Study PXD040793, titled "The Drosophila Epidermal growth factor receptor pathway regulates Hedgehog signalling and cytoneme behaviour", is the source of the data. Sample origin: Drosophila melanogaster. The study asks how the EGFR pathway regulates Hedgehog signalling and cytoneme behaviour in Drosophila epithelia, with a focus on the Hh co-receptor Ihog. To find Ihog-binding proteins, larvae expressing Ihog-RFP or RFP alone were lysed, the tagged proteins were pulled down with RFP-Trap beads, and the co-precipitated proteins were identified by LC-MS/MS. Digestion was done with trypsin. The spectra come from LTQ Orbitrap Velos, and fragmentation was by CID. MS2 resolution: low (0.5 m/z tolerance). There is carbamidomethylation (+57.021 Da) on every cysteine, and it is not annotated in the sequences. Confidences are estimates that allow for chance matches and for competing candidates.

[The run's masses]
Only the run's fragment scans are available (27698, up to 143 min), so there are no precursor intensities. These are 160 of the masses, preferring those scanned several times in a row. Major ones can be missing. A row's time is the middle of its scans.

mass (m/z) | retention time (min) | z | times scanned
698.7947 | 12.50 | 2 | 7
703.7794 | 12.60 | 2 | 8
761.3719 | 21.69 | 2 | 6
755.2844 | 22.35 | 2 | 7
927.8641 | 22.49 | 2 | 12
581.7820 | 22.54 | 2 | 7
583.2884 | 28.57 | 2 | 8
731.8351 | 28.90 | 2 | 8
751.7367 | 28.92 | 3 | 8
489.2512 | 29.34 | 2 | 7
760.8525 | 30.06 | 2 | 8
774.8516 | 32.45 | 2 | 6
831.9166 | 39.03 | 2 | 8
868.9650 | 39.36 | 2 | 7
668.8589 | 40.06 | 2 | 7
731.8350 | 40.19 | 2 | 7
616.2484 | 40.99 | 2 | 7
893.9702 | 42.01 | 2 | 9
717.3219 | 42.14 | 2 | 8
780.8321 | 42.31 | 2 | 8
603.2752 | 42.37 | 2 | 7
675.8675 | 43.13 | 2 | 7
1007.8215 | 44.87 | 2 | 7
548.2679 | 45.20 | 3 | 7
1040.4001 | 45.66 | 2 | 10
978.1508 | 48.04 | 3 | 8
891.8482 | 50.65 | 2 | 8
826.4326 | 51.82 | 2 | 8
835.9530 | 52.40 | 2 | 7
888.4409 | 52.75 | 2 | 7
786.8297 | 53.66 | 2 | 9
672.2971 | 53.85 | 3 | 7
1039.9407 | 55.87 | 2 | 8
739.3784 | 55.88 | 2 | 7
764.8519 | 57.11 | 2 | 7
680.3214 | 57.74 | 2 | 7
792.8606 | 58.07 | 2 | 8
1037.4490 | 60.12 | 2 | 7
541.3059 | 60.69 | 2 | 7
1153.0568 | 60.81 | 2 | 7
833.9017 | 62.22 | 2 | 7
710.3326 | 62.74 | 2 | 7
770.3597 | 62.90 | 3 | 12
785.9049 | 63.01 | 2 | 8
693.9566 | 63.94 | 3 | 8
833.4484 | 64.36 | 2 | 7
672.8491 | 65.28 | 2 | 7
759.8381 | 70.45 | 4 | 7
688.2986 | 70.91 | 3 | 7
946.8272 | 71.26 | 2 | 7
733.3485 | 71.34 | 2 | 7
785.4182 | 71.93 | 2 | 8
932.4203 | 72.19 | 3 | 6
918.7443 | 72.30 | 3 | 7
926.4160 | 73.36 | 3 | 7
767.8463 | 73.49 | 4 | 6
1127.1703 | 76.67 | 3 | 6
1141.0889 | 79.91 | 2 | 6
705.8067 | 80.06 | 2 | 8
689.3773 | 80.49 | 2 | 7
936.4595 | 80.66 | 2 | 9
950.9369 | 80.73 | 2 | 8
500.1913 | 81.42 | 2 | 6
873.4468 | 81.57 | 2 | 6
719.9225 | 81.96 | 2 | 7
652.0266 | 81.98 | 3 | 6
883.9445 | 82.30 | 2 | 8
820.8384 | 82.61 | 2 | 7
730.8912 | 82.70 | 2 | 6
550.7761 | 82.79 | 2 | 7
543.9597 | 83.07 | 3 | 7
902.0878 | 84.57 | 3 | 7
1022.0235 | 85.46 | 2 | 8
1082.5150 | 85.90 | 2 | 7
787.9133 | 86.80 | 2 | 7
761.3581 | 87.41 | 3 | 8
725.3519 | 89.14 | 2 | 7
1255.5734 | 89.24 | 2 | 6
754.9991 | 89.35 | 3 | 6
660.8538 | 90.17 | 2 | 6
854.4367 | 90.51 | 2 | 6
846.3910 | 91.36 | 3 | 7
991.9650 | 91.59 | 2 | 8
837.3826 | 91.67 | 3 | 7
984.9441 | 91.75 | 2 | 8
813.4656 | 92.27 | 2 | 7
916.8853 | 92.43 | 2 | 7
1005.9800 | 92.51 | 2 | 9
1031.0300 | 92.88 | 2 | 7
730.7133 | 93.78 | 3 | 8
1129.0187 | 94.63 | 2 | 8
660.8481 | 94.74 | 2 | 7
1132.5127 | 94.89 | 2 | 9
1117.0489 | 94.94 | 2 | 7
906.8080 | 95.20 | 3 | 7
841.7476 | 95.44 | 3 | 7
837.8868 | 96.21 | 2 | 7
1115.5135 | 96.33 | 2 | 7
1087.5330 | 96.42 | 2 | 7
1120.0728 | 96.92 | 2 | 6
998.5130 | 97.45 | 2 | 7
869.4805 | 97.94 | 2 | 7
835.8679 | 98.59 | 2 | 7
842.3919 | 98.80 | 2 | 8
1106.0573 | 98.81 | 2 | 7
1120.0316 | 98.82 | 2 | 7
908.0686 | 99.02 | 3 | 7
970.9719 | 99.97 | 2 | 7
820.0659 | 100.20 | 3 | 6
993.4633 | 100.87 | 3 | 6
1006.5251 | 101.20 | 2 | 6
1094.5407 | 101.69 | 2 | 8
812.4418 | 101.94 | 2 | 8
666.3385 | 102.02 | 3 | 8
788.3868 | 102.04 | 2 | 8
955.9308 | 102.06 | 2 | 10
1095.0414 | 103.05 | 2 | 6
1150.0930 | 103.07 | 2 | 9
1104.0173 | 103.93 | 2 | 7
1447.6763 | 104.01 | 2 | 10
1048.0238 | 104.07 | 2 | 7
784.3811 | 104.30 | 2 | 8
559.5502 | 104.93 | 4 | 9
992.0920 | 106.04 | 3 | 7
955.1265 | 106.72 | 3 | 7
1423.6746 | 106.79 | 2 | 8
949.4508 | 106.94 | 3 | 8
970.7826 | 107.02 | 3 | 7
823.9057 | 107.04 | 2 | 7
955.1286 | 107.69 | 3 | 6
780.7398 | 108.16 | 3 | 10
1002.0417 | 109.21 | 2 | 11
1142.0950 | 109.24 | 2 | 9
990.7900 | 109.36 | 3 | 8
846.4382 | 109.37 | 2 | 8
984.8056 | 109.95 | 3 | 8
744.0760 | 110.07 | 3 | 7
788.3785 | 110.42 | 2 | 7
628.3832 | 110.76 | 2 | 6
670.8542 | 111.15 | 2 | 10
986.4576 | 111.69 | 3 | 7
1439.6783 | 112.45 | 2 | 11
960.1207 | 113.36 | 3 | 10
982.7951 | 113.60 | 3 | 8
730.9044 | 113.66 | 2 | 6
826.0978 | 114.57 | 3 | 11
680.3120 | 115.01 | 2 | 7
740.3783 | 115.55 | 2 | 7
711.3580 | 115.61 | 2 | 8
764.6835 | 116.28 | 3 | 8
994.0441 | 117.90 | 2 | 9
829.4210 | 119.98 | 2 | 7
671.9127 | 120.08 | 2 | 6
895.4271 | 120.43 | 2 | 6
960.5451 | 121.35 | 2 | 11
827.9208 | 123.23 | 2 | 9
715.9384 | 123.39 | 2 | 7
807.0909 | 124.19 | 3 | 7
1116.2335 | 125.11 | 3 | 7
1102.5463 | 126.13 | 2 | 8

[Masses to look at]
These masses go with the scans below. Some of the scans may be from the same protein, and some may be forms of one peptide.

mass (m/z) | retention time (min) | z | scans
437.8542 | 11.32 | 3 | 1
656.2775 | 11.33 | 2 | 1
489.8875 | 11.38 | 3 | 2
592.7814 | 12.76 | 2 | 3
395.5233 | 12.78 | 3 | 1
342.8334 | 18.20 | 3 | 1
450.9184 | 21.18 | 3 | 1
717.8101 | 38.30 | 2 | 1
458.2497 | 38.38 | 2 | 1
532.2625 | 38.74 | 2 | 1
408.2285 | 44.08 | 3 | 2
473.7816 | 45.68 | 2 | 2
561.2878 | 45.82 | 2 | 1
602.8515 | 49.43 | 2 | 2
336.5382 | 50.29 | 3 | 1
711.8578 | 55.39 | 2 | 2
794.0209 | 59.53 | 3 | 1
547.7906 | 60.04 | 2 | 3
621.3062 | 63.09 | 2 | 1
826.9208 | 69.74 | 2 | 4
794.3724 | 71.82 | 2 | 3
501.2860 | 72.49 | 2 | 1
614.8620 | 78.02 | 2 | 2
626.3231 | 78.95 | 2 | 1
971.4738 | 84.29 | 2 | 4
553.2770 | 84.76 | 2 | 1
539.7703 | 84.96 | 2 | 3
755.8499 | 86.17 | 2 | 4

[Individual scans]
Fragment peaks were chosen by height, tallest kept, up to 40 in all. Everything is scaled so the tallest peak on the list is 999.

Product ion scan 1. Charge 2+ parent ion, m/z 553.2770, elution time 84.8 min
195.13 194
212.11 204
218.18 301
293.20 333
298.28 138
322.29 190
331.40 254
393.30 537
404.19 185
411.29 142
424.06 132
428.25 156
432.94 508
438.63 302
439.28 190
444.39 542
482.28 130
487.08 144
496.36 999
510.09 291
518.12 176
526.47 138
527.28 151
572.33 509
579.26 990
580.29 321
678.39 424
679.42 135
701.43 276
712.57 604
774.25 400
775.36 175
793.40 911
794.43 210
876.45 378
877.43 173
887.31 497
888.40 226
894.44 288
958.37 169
Putative IDs:
1. NPTDVWAFR: confident
Peak assignments: 195.13: b2-17; 212.11: b2; 322.29: y2; 393.30: y3; 428.25: b4; 496.36: y8^2; 527.28: b5; 579.26: y4; 580.29: y4 iso1; 678.39: y5; 679.42: y5 iso1; 793.40: y6; 794.43: y6 iso1; 894.44: y7

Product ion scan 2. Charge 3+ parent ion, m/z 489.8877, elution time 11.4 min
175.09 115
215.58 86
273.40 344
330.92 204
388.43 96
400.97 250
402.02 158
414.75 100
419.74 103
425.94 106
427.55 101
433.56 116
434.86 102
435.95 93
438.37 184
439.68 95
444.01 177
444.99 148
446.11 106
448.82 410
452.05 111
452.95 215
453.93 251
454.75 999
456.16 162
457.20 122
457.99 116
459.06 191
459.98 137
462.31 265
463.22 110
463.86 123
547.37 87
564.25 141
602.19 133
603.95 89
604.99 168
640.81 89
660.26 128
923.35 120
Putative IDs:
1. RYEDEDDDRVR: confident
Peak assignments: 175.09: y1; 215.58: y3^2; 273.40: y4^2; 330.92: y5^2; 388.43: y6^2; 452.95: y7^2; 462.31: b7^2; 564.25: b4; 660.26: y5; 923.35: b7

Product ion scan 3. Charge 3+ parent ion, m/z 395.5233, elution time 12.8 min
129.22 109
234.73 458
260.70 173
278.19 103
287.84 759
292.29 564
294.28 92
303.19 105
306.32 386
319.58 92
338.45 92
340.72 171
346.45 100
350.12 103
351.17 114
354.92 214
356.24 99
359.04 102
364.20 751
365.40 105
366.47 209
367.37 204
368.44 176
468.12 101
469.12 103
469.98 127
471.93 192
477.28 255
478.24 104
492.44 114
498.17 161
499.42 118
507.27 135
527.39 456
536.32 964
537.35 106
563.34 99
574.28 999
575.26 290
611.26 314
Putative IDs:
1. IEHACPICGK: confident
Peak assignments: 287.84: y5^2; 306.32: b5^2; 354.92: b6^2; 364.20: y3; 365.40: y3 iso1; 471.93: y8^2; 477.28: y4; 478.24: y4 iso1; 536.32: y9^2; 574.28: y5; 575.26: y5 iso1; 611.26: b5

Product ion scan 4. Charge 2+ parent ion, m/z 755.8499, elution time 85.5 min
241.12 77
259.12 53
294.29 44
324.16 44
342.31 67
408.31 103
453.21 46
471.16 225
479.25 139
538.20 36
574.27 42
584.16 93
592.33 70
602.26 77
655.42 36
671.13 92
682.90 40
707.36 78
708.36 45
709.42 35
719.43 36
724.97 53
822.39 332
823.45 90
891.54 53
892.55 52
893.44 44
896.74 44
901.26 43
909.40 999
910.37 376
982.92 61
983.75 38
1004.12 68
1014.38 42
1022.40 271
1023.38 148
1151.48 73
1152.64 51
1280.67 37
Putative IDs:
1. ETEELSDDLANFK: confident
Peak assignments: 294.29: y2; 408.31: y3; 471.16: b4-18; 479.25: y4; 584.16: b5-18; 592.33: y5; 602.26: b5; 671.13: b6-18; 707.36: y6; 708.36: y6 iso1; 822.39: y7; 823.45: y7 iso1; 901.26: b8-18; 909.40: y8; 910.37: y8 iso1; 1014.38: b9-18; 1022.40: y9; 1023.38: y9 iso1; 1151.48: y10; 1152.64: y10 iso1; 1280.67: y11

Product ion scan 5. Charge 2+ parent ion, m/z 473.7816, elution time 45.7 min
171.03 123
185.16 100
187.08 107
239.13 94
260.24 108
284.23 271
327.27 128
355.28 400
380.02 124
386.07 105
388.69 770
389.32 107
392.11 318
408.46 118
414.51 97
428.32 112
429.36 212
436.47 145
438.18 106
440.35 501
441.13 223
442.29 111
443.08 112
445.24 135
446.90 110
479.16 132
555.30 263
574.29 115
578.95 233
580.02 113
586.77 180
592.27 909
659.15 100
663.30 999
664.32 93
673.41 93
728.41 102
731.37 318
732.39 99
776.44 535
Putative IDs:
1. GIIALSGTSK: confident
Peak assignments: 171.03: b2; 284.23: b3; 327.27: a4; 355.28: b4; 388.69: y8^2; 392.11: y4; 445.24: y9^2; 479.16: y5; 555.30: b6; 574.29: y6-18; 592.27: y6; 663.30: y7; 664.32: y7 iso1; 776.44: y8

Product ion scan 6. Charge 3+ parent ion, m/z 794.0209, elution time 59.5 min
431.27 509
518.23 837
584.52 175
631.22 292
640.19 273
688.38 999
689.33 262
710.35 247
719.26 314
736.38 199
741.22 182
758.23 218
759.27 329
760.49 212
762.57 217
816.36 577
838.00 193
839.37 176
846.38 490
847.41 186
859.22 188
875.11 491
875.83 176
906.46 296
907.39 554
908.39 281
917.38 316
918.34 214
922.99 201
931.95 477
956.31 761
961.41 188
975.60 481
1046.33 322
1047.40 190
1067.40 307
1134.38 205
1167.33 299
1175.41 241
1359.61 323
Putative IDs:
1. AASDASEALGSGSDEADSAGISGAQR: fairly confident
Peak assignments: 431.27: y4; 518.23: y5; 631.22: y6; 688.38: y7; 689.33: y7 iso1; 710.35: b16^2; 759.27: y8; 816.36: b9; 838.00: b19-18^2; 839.37: y18^2; 846.38: y9; 847.41: y9 iso1; 875.11: y19^2; 875.83: b20^2; 922.99: b21-18^2; 931.95: b21^2; 961.41: y10; 975.60: b22^2

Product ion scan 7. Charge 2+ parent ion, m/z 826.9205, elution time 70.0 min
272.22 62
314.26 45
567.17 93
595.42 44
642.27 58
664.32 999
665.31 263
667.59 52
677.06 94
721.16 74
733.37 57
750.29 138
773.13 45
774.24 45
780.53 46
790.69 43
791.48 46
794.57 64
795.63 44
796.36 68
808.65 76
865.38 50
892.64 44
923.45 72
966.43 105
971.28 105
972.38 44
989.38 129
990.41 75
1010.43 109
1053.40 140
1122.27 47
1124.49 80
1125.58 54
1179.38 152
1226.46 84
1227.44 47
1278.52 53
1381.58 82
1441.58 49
Putative IDs:
1. IEAISESVCPPPTPR: confident
Peak assignments: 272.22: y2; 314.26: b3; 567.17: y5; 664.32: y6; 665.31: y6 iso1; 923.45: y8; 971.28: b9-18; 989.38: b9; 990.41: b9 iso1; 1010.43: y9; 1226.46: y11; 1227.44: y11 iso1; 1381.58: b13

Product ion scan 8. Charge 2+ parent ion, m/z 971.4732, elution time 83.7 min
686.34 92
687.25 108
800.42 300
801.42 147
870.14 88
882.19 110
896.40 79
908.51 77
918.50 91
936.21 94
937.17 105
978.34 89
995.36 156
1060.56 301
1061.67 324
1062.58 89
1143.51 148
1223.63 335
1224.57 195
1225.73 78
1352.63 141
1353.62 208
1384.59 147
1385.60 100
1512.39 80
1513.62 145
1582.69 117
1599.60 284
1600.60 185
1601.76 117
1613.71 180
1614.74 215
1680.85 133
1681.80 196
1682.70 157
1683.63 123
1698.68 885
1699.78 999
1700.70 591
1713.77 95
Putative IDs:
1. TQVTCEYLFNQGSAVPK: confident
Peak assignments: 686.34: y7; 800.42: y8; 801.42: y8 iso1; 882.19: b7; 978.34: b8-17; 995.36: b8; 1060.56: y10; 1223.63: y11; 1224.57: y11 iso1; 1352.63: y12; 1384.59: b11; 1385.60: b11 iso1; 1582.69: b14-17; 1599.60: b14; 1600.60: b14 iso1; 1613.71: y14; 1614.74: y14 iso1; 1681.80: b15-17; 1682.70: b15-17 iso1; 1698.68: b15; 1699.78: b15 iso1

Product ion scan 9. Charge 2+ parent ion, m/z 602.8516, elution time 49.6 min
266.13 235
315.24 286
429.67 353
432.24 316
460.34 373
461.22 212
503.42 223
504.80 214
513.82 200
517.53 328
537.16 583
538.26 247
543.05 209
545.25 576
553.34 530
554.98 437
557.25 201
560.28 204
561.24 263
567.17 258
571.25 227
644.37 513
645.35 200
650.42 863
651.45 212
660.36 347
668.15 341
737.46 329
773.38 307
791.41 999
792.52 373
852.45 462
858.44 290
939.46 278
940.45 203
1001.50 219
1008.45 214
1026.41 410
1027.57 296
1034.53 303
Putative IDs:
1. VADKFVIVEGK: confident
Peak assignments: 432.24: y4; 460.34: y8^2; 545.25: y5; 553.34: y10^2; 561.24: b5; 644.37: y6; 645.35: y6 iso1; 660.36: b6; 773.38: b7; 791.41: y7; 792.52: y7 iso1; 1001.50: b9; 1034.53: y9

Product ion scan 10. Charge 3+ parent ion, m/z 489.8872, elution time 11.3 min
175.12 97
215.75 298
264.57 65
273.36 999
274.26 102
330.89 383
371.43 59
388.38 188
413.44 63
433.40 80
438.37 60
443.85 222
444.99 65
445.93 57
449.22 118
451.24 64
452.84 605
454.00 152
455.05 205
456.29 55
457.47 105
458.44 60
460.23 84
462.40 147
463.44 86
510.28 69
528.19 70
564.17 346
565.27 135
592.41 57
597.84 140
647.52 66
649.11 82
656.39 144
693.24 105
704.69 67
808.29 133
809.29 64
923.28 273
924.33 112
Same precursor as scan 2 and at about the same time. Recurring here: that scan's b7, b7^2, y1, y3^2, y4^2, y5^2, y6^2 and y7^2.
Putative IDs:
1. RYEDEDDDRVR: confident
Peak assignments: 175.12: y1; 215.75: y3^2; 273.36: y4^2; 330.89: y5^2; 388.38: y6^2; 443.85: y7-18^2; 449.22: b3; 452.84: y7^2; 462.40: b7^2; 510.28: y8^2; 528.19: y4-17; 564.17: b4; 565.27: b4 iso1; 597.84: b9^2; 656.39: y10^2; 693.24: b5; 808.29: b6; 809.29: b6 iso1; 923.28: b7; 924.33: b7 iso1

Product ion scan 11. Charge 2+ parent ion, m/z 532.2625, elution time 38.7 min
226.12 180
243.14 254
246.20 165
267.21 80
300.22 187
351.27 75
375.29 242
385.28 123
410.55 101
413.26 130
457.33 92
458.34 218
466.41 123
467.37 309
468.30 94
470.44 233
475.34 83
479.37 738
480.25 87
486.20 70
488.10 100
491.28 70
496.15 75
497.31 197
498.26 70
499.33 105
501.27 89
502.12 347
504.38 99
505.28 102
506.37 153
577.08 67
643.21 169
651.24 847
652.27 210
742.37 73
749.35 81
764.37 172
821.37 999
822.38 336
Putative IDs:
1. NQGIEFEAR: confident
Peak assignments: 226.12: b2-17; 243.14: b2; 246.20: y2; 300.22: b3; 375.29: y3; 413.26: b4; 475.34: y8^2; 504.38: y4-18; 505.28: y4-17; 651.24: y5; 652.27: y5 iso1; 764.37: y6; 821.37: y7; 822.38: y7 iso1

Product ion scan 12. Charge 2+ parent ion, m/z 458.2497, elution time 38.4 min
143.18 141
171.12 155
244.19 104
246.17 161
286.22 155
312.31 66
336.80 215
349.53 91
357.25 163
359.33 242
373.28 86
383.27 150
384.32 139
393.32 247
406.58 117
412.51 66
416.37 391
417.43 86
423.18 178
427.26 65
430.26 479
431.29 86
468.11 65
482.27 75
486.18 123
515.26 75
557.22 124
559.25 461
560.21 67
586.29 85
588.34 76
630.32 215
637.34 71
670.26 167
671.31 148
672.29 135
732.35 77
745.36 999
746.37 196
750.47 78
Putative IDs:
1. GIDAEAIAR: confident
Peak assignments: 143.18: a2; 171.12: b2; 246.17: y2; 286.22: b3; 357.25: b4; 359.33: y3; 373.28: y7^2; 430.26: y4; 431.29: y4 iso1; 468.11: b5-18; 486.18: b5; 557.22: b6; 559.25: y5; 560.21: y5 iso1; 630.32: y6; 670.26: b7; 745.36: y7; 746.37: y7 iso1

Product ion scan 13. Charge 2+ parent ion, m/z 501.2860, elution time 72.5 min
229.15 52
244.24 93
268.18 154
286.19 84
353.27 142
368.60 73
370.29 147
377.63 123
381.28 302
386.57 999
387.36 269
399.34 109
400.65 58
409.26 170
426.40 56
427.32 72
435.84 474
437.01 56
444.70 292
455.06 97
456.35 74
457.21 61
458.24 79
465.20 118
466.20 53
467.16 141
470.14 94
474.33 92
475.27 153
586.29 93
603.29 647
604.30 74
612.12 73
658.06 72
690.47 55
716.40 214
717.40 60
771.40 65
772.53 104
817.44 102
Putative IDs:
1. [Acetyl]-AATIQNTLK: confident
Peak assignments: 229.15: y4-18^2; 268.18: b3-18; 286.19: b3; 381.28: b4-18; 399.34: b4; 409.26: y7^2; 435.84: y8-18^2; 444.70: y8^2; 458.24: y4-17; 475.27: y4; 586.29: y5-17; 603.29: y5; 604.30: y5 iso1; 716.40: y6; 717.40: y6 iso1; 817.44: y7

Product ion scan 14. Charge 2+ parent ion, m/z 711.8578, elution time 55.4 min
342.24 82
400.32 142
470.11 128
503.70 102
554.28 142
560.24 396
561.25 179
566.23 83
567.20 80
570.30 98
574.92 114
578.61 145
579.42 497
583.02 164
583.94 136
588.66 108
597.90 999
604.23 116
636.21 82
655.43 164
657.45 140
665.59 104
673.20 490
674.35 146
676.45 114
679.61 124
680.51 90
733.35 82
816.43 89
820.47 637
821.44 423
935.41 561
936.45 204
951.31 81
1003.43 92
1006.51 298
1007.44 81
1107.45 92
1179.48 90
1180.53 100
Putative IDs:
1. LDSTADFICRPK: confident
Peak assignments: 400.32: y3; 470.11: b5-18; 503.70: y8^2; 554.28: y9^2; 560.24: y4; 561.25: y4 iso1; 597.90: y10^2; 655.43: y11^2 or y5-18; 673.20: y5; 674.35: y5 iso1; 820.47: y6; 821.44: y6 iso1; 935.41: y7; 936.45: y7 iso1; 1006.51: y8; 1007.44: y8 iso1; 1107.45: y9; 1179.48: b10

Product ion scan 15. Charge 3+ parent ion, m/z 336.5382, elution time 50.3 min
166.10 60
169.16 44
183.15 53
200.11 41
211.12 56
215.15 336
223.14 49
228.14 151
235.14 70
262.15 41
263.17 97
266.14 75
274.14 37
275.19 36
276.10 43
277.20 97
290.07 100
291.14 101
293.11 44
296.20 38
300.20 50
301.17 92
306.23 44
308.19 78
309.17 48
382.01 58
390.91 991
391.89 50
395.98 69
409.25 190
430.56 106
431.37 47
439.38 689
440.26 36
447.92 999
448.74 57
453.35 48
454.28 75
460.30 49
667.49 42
Putative IDs:
1. LNLNVHGLK: confident
Peak assignments: 200.11: a2; 211.12: b2-17; 228.14: b2 or b4^2; 277.20: y5^2; 300.20: y3-17; 390.91: y7^2; 447.92: y8^2; 454.28: y4; 667.49: y6

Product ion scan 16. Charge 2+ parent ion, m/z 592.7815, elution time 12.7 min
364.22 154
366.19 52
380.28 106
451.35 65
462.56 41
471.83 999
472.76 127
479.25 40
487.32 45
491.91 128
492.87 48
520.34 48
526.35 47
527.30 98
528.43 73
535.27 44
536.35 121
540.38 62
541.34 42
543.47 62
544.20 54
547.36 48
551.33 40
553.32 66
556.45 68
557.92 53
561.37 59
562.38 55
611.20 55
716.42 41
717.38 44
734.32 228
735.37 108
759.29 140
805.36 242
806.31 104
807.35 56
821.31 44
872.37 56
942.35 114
The same neutral mass as scan 3, at another charge and at about the same time. The peaks in common include that scan's b5, y3, y8^2 and y9^2.
Putative IDs:
1. IEHACPICGK: confident
Peak assignments: 364.22: y3; 380.28: b3; 451.35: b4; 471.83: y8^2; 527.30: y9-18^2; 536.35: y9^2; 611.20: b5; 717.38: y6-17; 734.32: y6; 735.37: y6 iso1; 805.36: y7; 806.31: y7 iso1; 821.31: b7; 942.35: y8

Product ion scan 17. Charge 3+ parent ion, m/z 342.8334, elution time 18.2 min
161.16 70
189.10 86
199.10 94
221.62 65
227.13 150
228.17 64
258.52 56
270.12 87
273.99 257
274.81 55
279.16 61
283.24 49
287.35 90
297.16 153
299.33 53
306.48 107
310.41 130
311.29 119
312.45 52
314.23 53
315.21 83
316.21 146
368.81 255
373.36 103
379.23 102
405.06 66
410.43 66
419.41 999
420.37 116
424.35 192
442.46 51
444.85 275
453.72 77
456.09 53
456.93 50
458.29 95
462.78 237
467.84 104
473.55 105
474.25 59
Putative IDs:
1. TSTYGHFGR with an M+1 precursor: confident
Peak assignments: 161.16: a2; 189.10: b2; 227.13: b4^2; 287.35: y5^2; 368.81: y6^2; 379.23: y3; 419.41: y7^2; 462.78: y8^2

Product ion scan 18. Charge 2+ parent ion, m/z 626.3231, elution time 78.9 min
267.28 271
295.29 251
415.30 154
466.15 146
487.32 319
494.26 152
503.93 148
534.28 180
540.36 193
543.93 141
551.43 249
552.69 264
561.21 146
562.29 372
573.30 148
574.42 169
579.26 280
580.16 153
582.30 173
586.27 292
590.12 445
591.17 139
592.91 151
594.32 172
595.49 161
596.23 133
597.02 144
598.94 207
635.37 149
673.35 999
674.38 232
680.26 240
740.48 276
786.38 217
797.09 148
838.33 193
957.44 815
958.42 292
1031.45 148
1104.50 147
Putative IDs:
1. FFGNLSVDQPK: confident
Peak assignments: 466.15: b4; 487.32: y4; 552.69: y10^2; 561.21: b5-18; 562.29: b5-17; 579.26: b5; 586.27: y5; 673.35: y6; 674.38: y6 iso1; 786.38: y7; 957.44: y9; 958.42: y9 iso1; 1104.50: y10

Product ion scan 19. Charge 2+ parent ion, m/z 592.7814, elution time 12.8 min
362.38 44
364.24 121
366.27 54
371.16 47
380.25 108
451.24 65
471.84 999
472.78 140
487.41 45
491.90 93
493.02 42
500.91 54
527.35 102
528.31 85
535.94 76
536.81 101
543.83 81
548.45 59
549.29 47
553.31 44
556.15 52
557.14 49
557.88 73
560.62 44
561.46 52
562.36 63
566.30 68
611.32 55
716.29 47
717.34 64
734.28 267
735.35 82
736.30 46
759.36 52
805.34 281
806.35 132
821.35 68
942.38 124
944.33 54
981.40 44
The same neutral mass as scan 3, at another charge and at about the same time. The peaks in common include scan 3's b5, y3 and y8^2.
Putative IDs:
1. IEHACPICGK: confident
Peak assignments: 364.24: y3; 380.25: b3; 451.24: b4; 471.84: y8^2; 527.35: y9-18^2; 611.32: b5; 716.29: y6-18; 717.34: y6-17; 734.28: y6; 735.35: y6 iso1; 805.34: y7; 806.35: y7 iso1; 821.35: b7; 942.38: y8; 981.40: b8

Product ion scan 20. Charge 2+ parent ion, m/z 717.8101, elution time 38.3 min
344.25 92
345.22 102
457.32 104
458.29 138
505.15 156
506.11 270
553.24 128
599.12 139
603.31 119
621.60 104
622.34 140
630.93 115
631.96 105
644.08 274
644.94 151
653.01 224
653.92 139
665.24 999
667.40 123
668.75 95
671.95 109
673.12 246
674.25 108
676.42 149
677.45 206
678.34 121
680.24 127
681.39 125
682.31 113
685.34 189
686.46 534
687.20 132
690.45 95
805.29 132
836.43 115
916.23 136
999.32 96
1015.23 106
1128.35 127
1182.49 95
Putative IDs:
1. HDEHGFIYECK: fairly confident
Peak assignments: 599.12: y4; 836.43: b7; 916.23: y7; 999.32: b8; 1128.35: b9; 1182.49: y9

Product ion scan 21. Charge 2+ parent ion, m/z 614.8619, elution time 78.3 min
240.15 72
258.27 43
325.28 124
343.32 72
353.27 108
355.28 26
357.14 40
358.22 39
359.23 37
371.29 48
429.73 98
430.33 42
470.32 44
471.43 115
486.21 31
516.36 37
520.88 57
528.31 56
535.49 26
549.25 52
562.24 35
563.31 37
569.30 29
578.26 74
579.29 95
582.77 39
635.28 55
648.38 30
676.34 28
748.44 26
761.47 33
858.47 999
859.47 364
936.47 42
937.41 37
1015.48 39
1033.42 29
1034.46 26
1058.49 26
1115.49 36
Putative IDs:
1. IGSIPLVESSVK: confident
Peak assignments: 240.15: b3-18; 258.27: b3; 343.32: a4; 353.27: b4-18; 371.29: b4; 429.73: y8^2; 549.25: y5; 563.31: b6-18; 648.38: y6; 761.47: y7; 858.47: y8; 859.47: y8 iso1; 1058.49: y10

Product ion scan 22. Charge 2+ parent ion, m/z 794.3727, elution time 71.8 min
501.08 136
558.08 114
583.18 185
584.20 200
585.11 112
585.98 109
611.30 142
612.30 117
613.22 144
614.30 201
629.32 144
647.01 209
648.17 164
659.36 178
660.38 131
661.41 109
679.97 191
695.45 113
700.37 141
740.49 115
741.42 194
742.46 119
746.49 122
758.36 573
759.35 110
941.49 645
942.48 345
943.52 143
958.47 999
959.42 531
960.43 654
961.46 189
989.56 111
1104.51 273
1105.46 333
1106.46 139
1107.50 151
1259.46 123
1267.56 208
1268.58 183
Putative IDs: unknown

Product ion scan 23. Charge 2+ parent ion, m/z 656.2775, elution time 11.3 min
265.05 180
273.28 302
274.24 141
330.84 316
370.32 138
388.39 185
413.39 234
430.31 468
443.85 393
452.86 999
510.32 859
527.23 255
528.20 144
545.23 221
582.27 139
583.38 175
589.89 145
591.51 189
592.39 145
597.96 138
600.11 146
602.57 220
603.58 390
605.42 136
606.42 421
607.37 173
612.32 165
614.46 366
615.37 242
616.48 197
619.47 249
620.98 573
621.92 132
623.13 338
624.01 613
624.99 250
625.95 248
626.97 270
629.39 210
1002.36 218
Relative to scan 10, the neutral mass is about 156.10 Da lighter. Shared peaks include that scan's y5^2, y6^2, y7^2 and y8^2.
Putative IDs:
1. YEDEDDDRVR: confident
Peak assignments: 265.05: a2; 330.84: y5^2; 388.39: y6^2; 430.31: y3; 452.86: y7^2; 510.32: y8^2; 527.23: y4-18; 545.23: y4; 1002.36: y8-17

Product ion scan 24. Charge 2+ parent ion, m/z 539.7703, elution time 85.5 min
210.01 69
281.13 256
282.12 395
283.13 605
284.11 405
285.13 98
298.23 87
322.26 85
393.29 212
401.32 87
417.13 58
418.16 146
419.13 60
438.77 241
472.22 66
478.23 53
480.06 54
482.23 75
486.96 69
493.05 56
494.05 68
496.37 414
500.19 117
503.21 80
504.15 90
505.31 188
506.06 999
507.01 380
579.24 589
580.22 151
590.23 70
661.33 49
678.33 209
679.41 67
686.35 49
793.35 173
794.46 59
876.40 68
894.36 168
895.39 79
Putative IDs:
1. SPTDVWAFR: confident
Peak assignments: 322.26: y2; 393.29: y3; 438.77: y7-18^2; 472.22: a5; 482.23: b5-18; 496.37: y8^2; 500.19: b5; 579.24: y4; 580.22: y4 iso1; 661.33: y5-17; 678.33: y5; 679.41: y5 iso1; 686.35: b6; 793.35: y6; 794.46: y6 iso1; 894.36: y7; 895.39: y7 iso1

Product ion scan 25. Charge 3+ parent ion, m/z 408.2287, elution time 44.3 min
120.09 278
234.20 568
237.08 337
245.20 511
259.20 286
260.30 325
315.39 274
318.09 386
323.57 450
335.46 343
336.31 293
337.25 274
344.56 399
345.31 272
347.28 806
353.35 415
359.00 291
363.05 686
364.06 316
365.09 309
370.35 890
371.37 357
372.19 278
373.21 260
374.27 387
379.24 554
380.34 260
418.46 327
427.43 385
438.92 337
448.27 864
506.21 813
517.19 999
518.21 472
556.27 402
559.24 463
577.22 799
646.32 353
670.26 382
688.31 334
Putative IDs:
1. KQLFEETISK: confident
Peak assignments: 120.09: imm(F); 234.20: y2; 259.20: b4^2; 323.57: b5^2; 347.28: y3; 370.35: b3; 427.43: y7^2; 438.92: b7^2; 448.27: y4; 517.19: b4; 577.22: y5; 646.32: b5

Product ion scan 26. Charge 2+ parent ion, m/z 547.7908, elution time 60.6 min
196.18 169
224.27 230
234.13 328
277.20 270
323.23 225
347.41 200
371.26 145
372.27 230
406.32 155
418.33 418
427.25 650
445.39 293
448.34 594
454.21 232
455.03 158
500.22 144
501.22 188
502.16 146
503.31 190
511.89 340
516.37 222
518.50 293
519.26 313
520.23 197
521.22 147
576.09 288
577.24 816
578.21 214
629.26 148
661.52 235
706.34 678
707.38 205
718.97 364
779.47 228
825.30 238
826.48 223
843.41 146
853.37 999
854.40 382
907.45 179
Compared with scan 25, this peptide measures about 128.10 Da lighter. The peaks in common include scan 25's y2, y3, y4, y5 and y7^2.
Putative IDs:
1. QLFEETISK: confident
Peak assignments: 224.27: b2-18; 234.13: y2; 347.41: y3; 371.26: b3-18; 372.27: b3-17; 427.25: y7^2; 448.34: y4; 500.22: b4-18; 501.22: b4-17; 577.24: y5; 578.21: y5 iso1; 629.26: b5-18; 706.34: y6; 707.38: y6 iso1; 843.41: b7-18; 853.37: y7; 854.40: y7 iso1

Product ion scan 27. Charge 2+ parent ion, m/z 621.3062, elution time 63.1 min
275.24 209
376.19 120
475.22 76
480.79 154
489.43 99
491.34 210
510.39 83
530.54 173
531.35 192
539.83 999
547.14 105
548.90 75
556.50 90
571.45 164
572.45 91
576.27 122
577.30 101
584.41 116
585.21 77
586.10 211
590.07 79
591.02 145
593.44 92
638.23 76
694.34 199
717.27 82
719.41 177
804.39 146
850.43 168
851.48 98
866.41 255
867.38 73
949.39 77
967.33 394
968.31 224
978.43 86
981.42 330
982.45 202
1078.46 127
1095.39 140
Putative IDs:
1. YPDFDLTDKK: confident
Peak assignments: 275.24: y2; 376.19: b3; 491.34: y4 or y8^2; 539.83: y9^2; 638.23: b5; 719.41: y6; 866.41: y7; 867.38: y7 iso1; 949.39: b8-18; 967.33: b8; 968.31: b8 iso1; 981.42: y8; 982.45: y8 iso1; 1078.46: y9; 1095.39: b9

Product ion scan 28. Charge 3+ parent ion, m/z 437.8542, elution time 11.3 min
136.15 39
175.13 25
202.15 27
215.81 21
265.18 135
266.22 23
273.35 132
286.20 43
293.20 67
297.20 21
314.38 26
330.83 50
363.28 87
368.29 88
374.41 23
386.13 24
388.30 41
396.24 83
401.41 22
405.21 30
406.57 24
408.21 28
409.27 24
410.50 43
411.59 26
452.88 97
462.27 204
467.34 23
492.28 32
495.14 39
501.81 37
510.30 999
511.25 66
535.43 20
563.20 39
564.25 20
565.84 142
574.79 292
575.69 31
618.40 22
The same neutral mass as scan 23, at another charge and at about the same time. Recurring here: that scan's y5^2, y6^2, y7^2 and y8^2.
Putative IDs:
1. YEDEDDDRVR: confident
Peak assignments: 175.13: y1; 265.18: a2; 273.35: y4^2; 293.20: b2; 330.83: y5^2; 388.30: y6^2; 408.21: b3; 452.88: y7^2; 510.30: y8^2; 565.84: y9-18^2; 574.79: y9^2

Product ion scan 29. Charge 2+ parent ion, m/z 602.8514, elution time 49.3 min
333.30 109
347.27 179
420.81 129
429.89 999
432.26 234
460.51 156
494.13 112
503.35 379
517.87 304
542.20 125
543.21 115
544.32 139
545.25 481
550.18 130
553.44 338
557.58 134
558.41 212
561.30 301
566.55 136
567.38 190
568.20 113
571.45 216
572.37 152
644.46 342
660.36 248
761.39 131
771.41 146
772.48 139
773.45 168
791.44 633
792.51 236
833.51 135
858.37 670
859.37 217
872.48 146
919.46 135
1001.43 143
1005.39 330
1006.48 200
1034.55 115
Same precursor as scan 9 and at about the same time. The peaks in common include scan 9's b9, y4, y5, y6, y7, y8^2, y9 and y10^2.
Putative IDs:
1. VADKFVIVEGK: confident
Peak assignments: 333.30: y3; 432.26: y4; 460.51: y8^2; 517.87: y9^2; 544.32: b5-17 or y10-18^2; 545.25: y5; 553.44: y10^2; 561.30: b5; 644.46: y6; 660.36: b6; 773.45: b7; 791.44: y7; 792.51: y7 iso1; 872.48: b8; 919.46: y8; 1001.43: b9; 1034.55: y9

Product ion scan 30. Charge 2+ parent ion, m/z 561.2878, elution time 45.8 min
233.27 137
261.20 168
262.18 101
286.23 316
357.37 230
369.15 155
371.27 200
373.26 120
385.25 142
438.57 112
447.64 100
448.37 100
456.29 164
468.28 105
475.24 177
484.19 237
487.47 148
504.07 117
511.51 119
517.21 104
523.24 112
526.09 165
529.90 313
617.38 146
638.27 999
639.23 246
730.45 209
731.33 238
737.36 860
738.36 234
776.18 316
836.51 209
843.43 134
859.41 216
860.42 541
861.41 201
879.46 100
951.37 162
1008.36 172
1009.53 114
Putative IDs:
1. IGDVVYCAPK: confident
Peak assignments: 286.23: b3; 369.15: y6^2; 385.25: b4; 475.24: y4; 484.19: b5; 638.27: y5; 639.23: y5 iso1; 737.36: y6; 738.36: y6 iso1; 836.51: y7; 860.42: b8-18; 861.41: b8-18 iso1; 951.37: y8; 1008.36: y9; 1009.53: y9 iso1

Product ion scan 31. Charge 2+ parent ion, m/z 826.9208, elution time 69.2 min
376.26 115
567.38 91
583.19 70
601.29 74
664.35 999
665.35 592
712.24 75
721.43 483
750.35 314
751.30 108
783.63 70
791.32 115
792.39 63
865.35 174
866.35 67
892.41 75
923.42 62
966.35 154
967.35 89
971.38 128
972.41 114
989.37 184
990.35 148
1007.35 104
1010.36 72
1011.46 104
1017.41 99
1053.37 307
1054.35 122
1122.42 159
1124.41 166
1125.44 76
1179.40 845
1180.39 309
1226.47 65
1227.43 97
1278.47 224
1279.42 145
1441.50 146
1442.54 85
The same precursor as scan 7. Recurring here: that scan's b9, y5, y6, y8, y9 and y11.
Putative IDs:
1. IEAISESVCPPPTPR: fairly confident
Peak assignments: 567.38: y5; 664.35: y6; 712.24: b7-18; 923.42: y8; 971.38: b9-18; 989.37: b9; 990.35: b9 iso1; 1010.36: y9; 1122.42: y10-17; 1226.47: y11

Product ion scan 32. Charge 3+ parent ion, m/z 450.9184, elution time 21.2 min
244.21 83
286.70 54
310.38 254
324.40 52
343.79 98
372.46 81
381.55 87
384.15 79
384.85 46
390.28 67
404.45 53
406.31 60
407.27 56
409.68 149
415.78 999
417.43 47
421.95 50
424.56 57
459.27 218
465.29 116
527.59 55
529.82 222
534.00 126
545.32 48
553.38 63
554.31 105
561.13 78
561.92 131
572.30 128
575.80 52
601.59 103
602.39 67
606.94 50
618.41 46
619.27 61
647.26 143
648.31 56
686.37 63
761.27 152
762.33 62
Putative IDs:
1. EVDHAINLSKPK: confident
Peak assignments: 244.21: y2; 343.79: y6^2; 372.46: y3; 390.28: b7^2; 459.27: y4; 554.31: b10^2 or y5-18; 561.92: y10^2; 572.30: y5; 647.26: b6-18; 648.31: b6-18 iso1; 686.37: y6; 761.27: b7-18

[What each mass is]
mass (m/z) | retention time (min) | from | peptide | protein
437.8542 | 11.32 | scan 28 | YEDEDDDRVR | x16
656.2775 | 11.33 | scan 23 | YEDEDDDRVR | x16
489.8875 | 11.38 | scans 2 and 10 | RYEDEDDDRVR | x16
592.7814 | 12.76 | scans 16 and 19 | IEHACPICGK | LD40944p (Q7K4G8)
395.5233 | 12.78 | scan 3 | IEHACPICGK | LD40944p (Q7K4G8)
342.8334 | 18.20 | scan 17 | TSTYGHFGR with an M+1 precursor | Sams
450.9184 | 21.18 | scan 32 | EVDHAINLSKPK | Luciferin 4-monooxygenase (Q9VCC6)
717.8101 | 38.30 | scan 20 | HDEHGFIYECK | LD40944p (Q7K4G8)
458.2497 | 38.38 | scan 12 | GIDAEAIAR | 5-formyltetrahydrofolate cyclo-ligase (H9XQB1)
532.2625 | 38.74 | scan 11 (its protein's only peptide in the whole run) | NQGIEFEAR | Ak1 (rests on one peptide)
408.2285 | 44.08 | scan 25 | KQLFEETISK | Dhrs4
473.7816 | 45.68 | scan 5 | GIIALSGTSK | Luciferin 4-monooxygenase (Q9VCC6)
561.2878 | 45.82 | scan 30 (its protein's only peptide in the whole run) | IGDVVYCAPK | CG10341 (rests on one peptide)
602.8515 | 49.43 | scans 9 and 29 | VADKFVIVEGK | l(2)efl
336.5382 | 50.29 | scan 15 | LNLNVHGLK | Dhrs4
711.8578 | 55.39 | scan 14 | LDSTADFICRPK | Acly
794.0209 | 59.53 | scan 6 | AASDASEALGSGSDEADSAGISGAQR | Acly
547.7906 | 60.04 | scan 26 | QLFEETISK | Dhrs4
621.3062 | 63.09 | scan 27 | YPDFDLTDKK | Dek
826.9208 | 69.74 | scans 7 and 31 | IEAISESVCPPPTPR | LD47970p (Q9VTZ7)
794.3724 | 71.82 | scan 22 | unknown | -
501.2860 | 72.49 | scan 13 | [Acetyl]-AATIQNTLK | 5-formyltetrahydrofolate cyclo-ligase (H9XQB1)
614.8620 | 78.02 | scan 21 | IGSIPLVESSVK | Lsd-1
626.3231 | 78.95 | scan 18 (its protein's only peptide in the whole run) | FFGNLSVDQPK | ced-6 (rests on one peptide)
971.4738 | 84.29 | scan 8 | TQVTCEYLFNQGSAVPK | Sams
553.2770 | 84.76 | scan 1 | NPTDVWAFR | a variant or close relative of Obp99c
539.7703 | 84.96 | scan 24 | SPTDVWAFR | Obp99c
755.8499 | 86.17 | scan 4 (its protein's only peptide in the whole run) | ETEELSDDLANFK | CG2061 (rests on one peptide)

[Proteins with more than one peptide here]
- Scans 1 and 24: 2 peptides of Odorant-binding protein 99c (Obp99c, A9QK28) or of its close relatives.
- Scans 2, 10, 23 and 28: 2 peptides of Serine/arginine-rich splicing factor x16 (x16, Q9V3V0). These scans cover residues 211-221 of its 258 residues.
- Scans 3, 16, 19 and 20: 2 peptides of LD40944p (anon-WO0140519.201, Q7K4G8). These scans cover residues 441-450 and 495-505 of its 587 residues.
- Scans 5 and 32: 2 peptides of Luciferin 4-monooxygenase (Dmel\CG6178, Q9VCC6). These scans cover residues 115-126 and 150-159 of its 544 residues.
- Scans 6 and 14: 2 peptides of ATP-citrate synthase (Acly, E2QCF1). These scans cover residues 222-233 and 453-478 of its 1095 residues.
- Scans 8 and 17: 2 peptides of S-adenosylmethionine synthase (Sams, P40320). These scans cover residues 193-209 and 385-393 of its 408 residues.
- Scans 12 and 13: 2 peptides of 5-formyltetrahydrofolate cyclo-ligase (CG34424-RA, H9XQB1). These scans cover residues 21-29 and 42-50 of its 220 residues.
- Scans 15, 25 and 26: 3 peptides of Dehydrogenase/reductase 4 (Dhrs4, Q9VRJ4). These scans cover residues 118-126 and 136-145 of its 317 residues.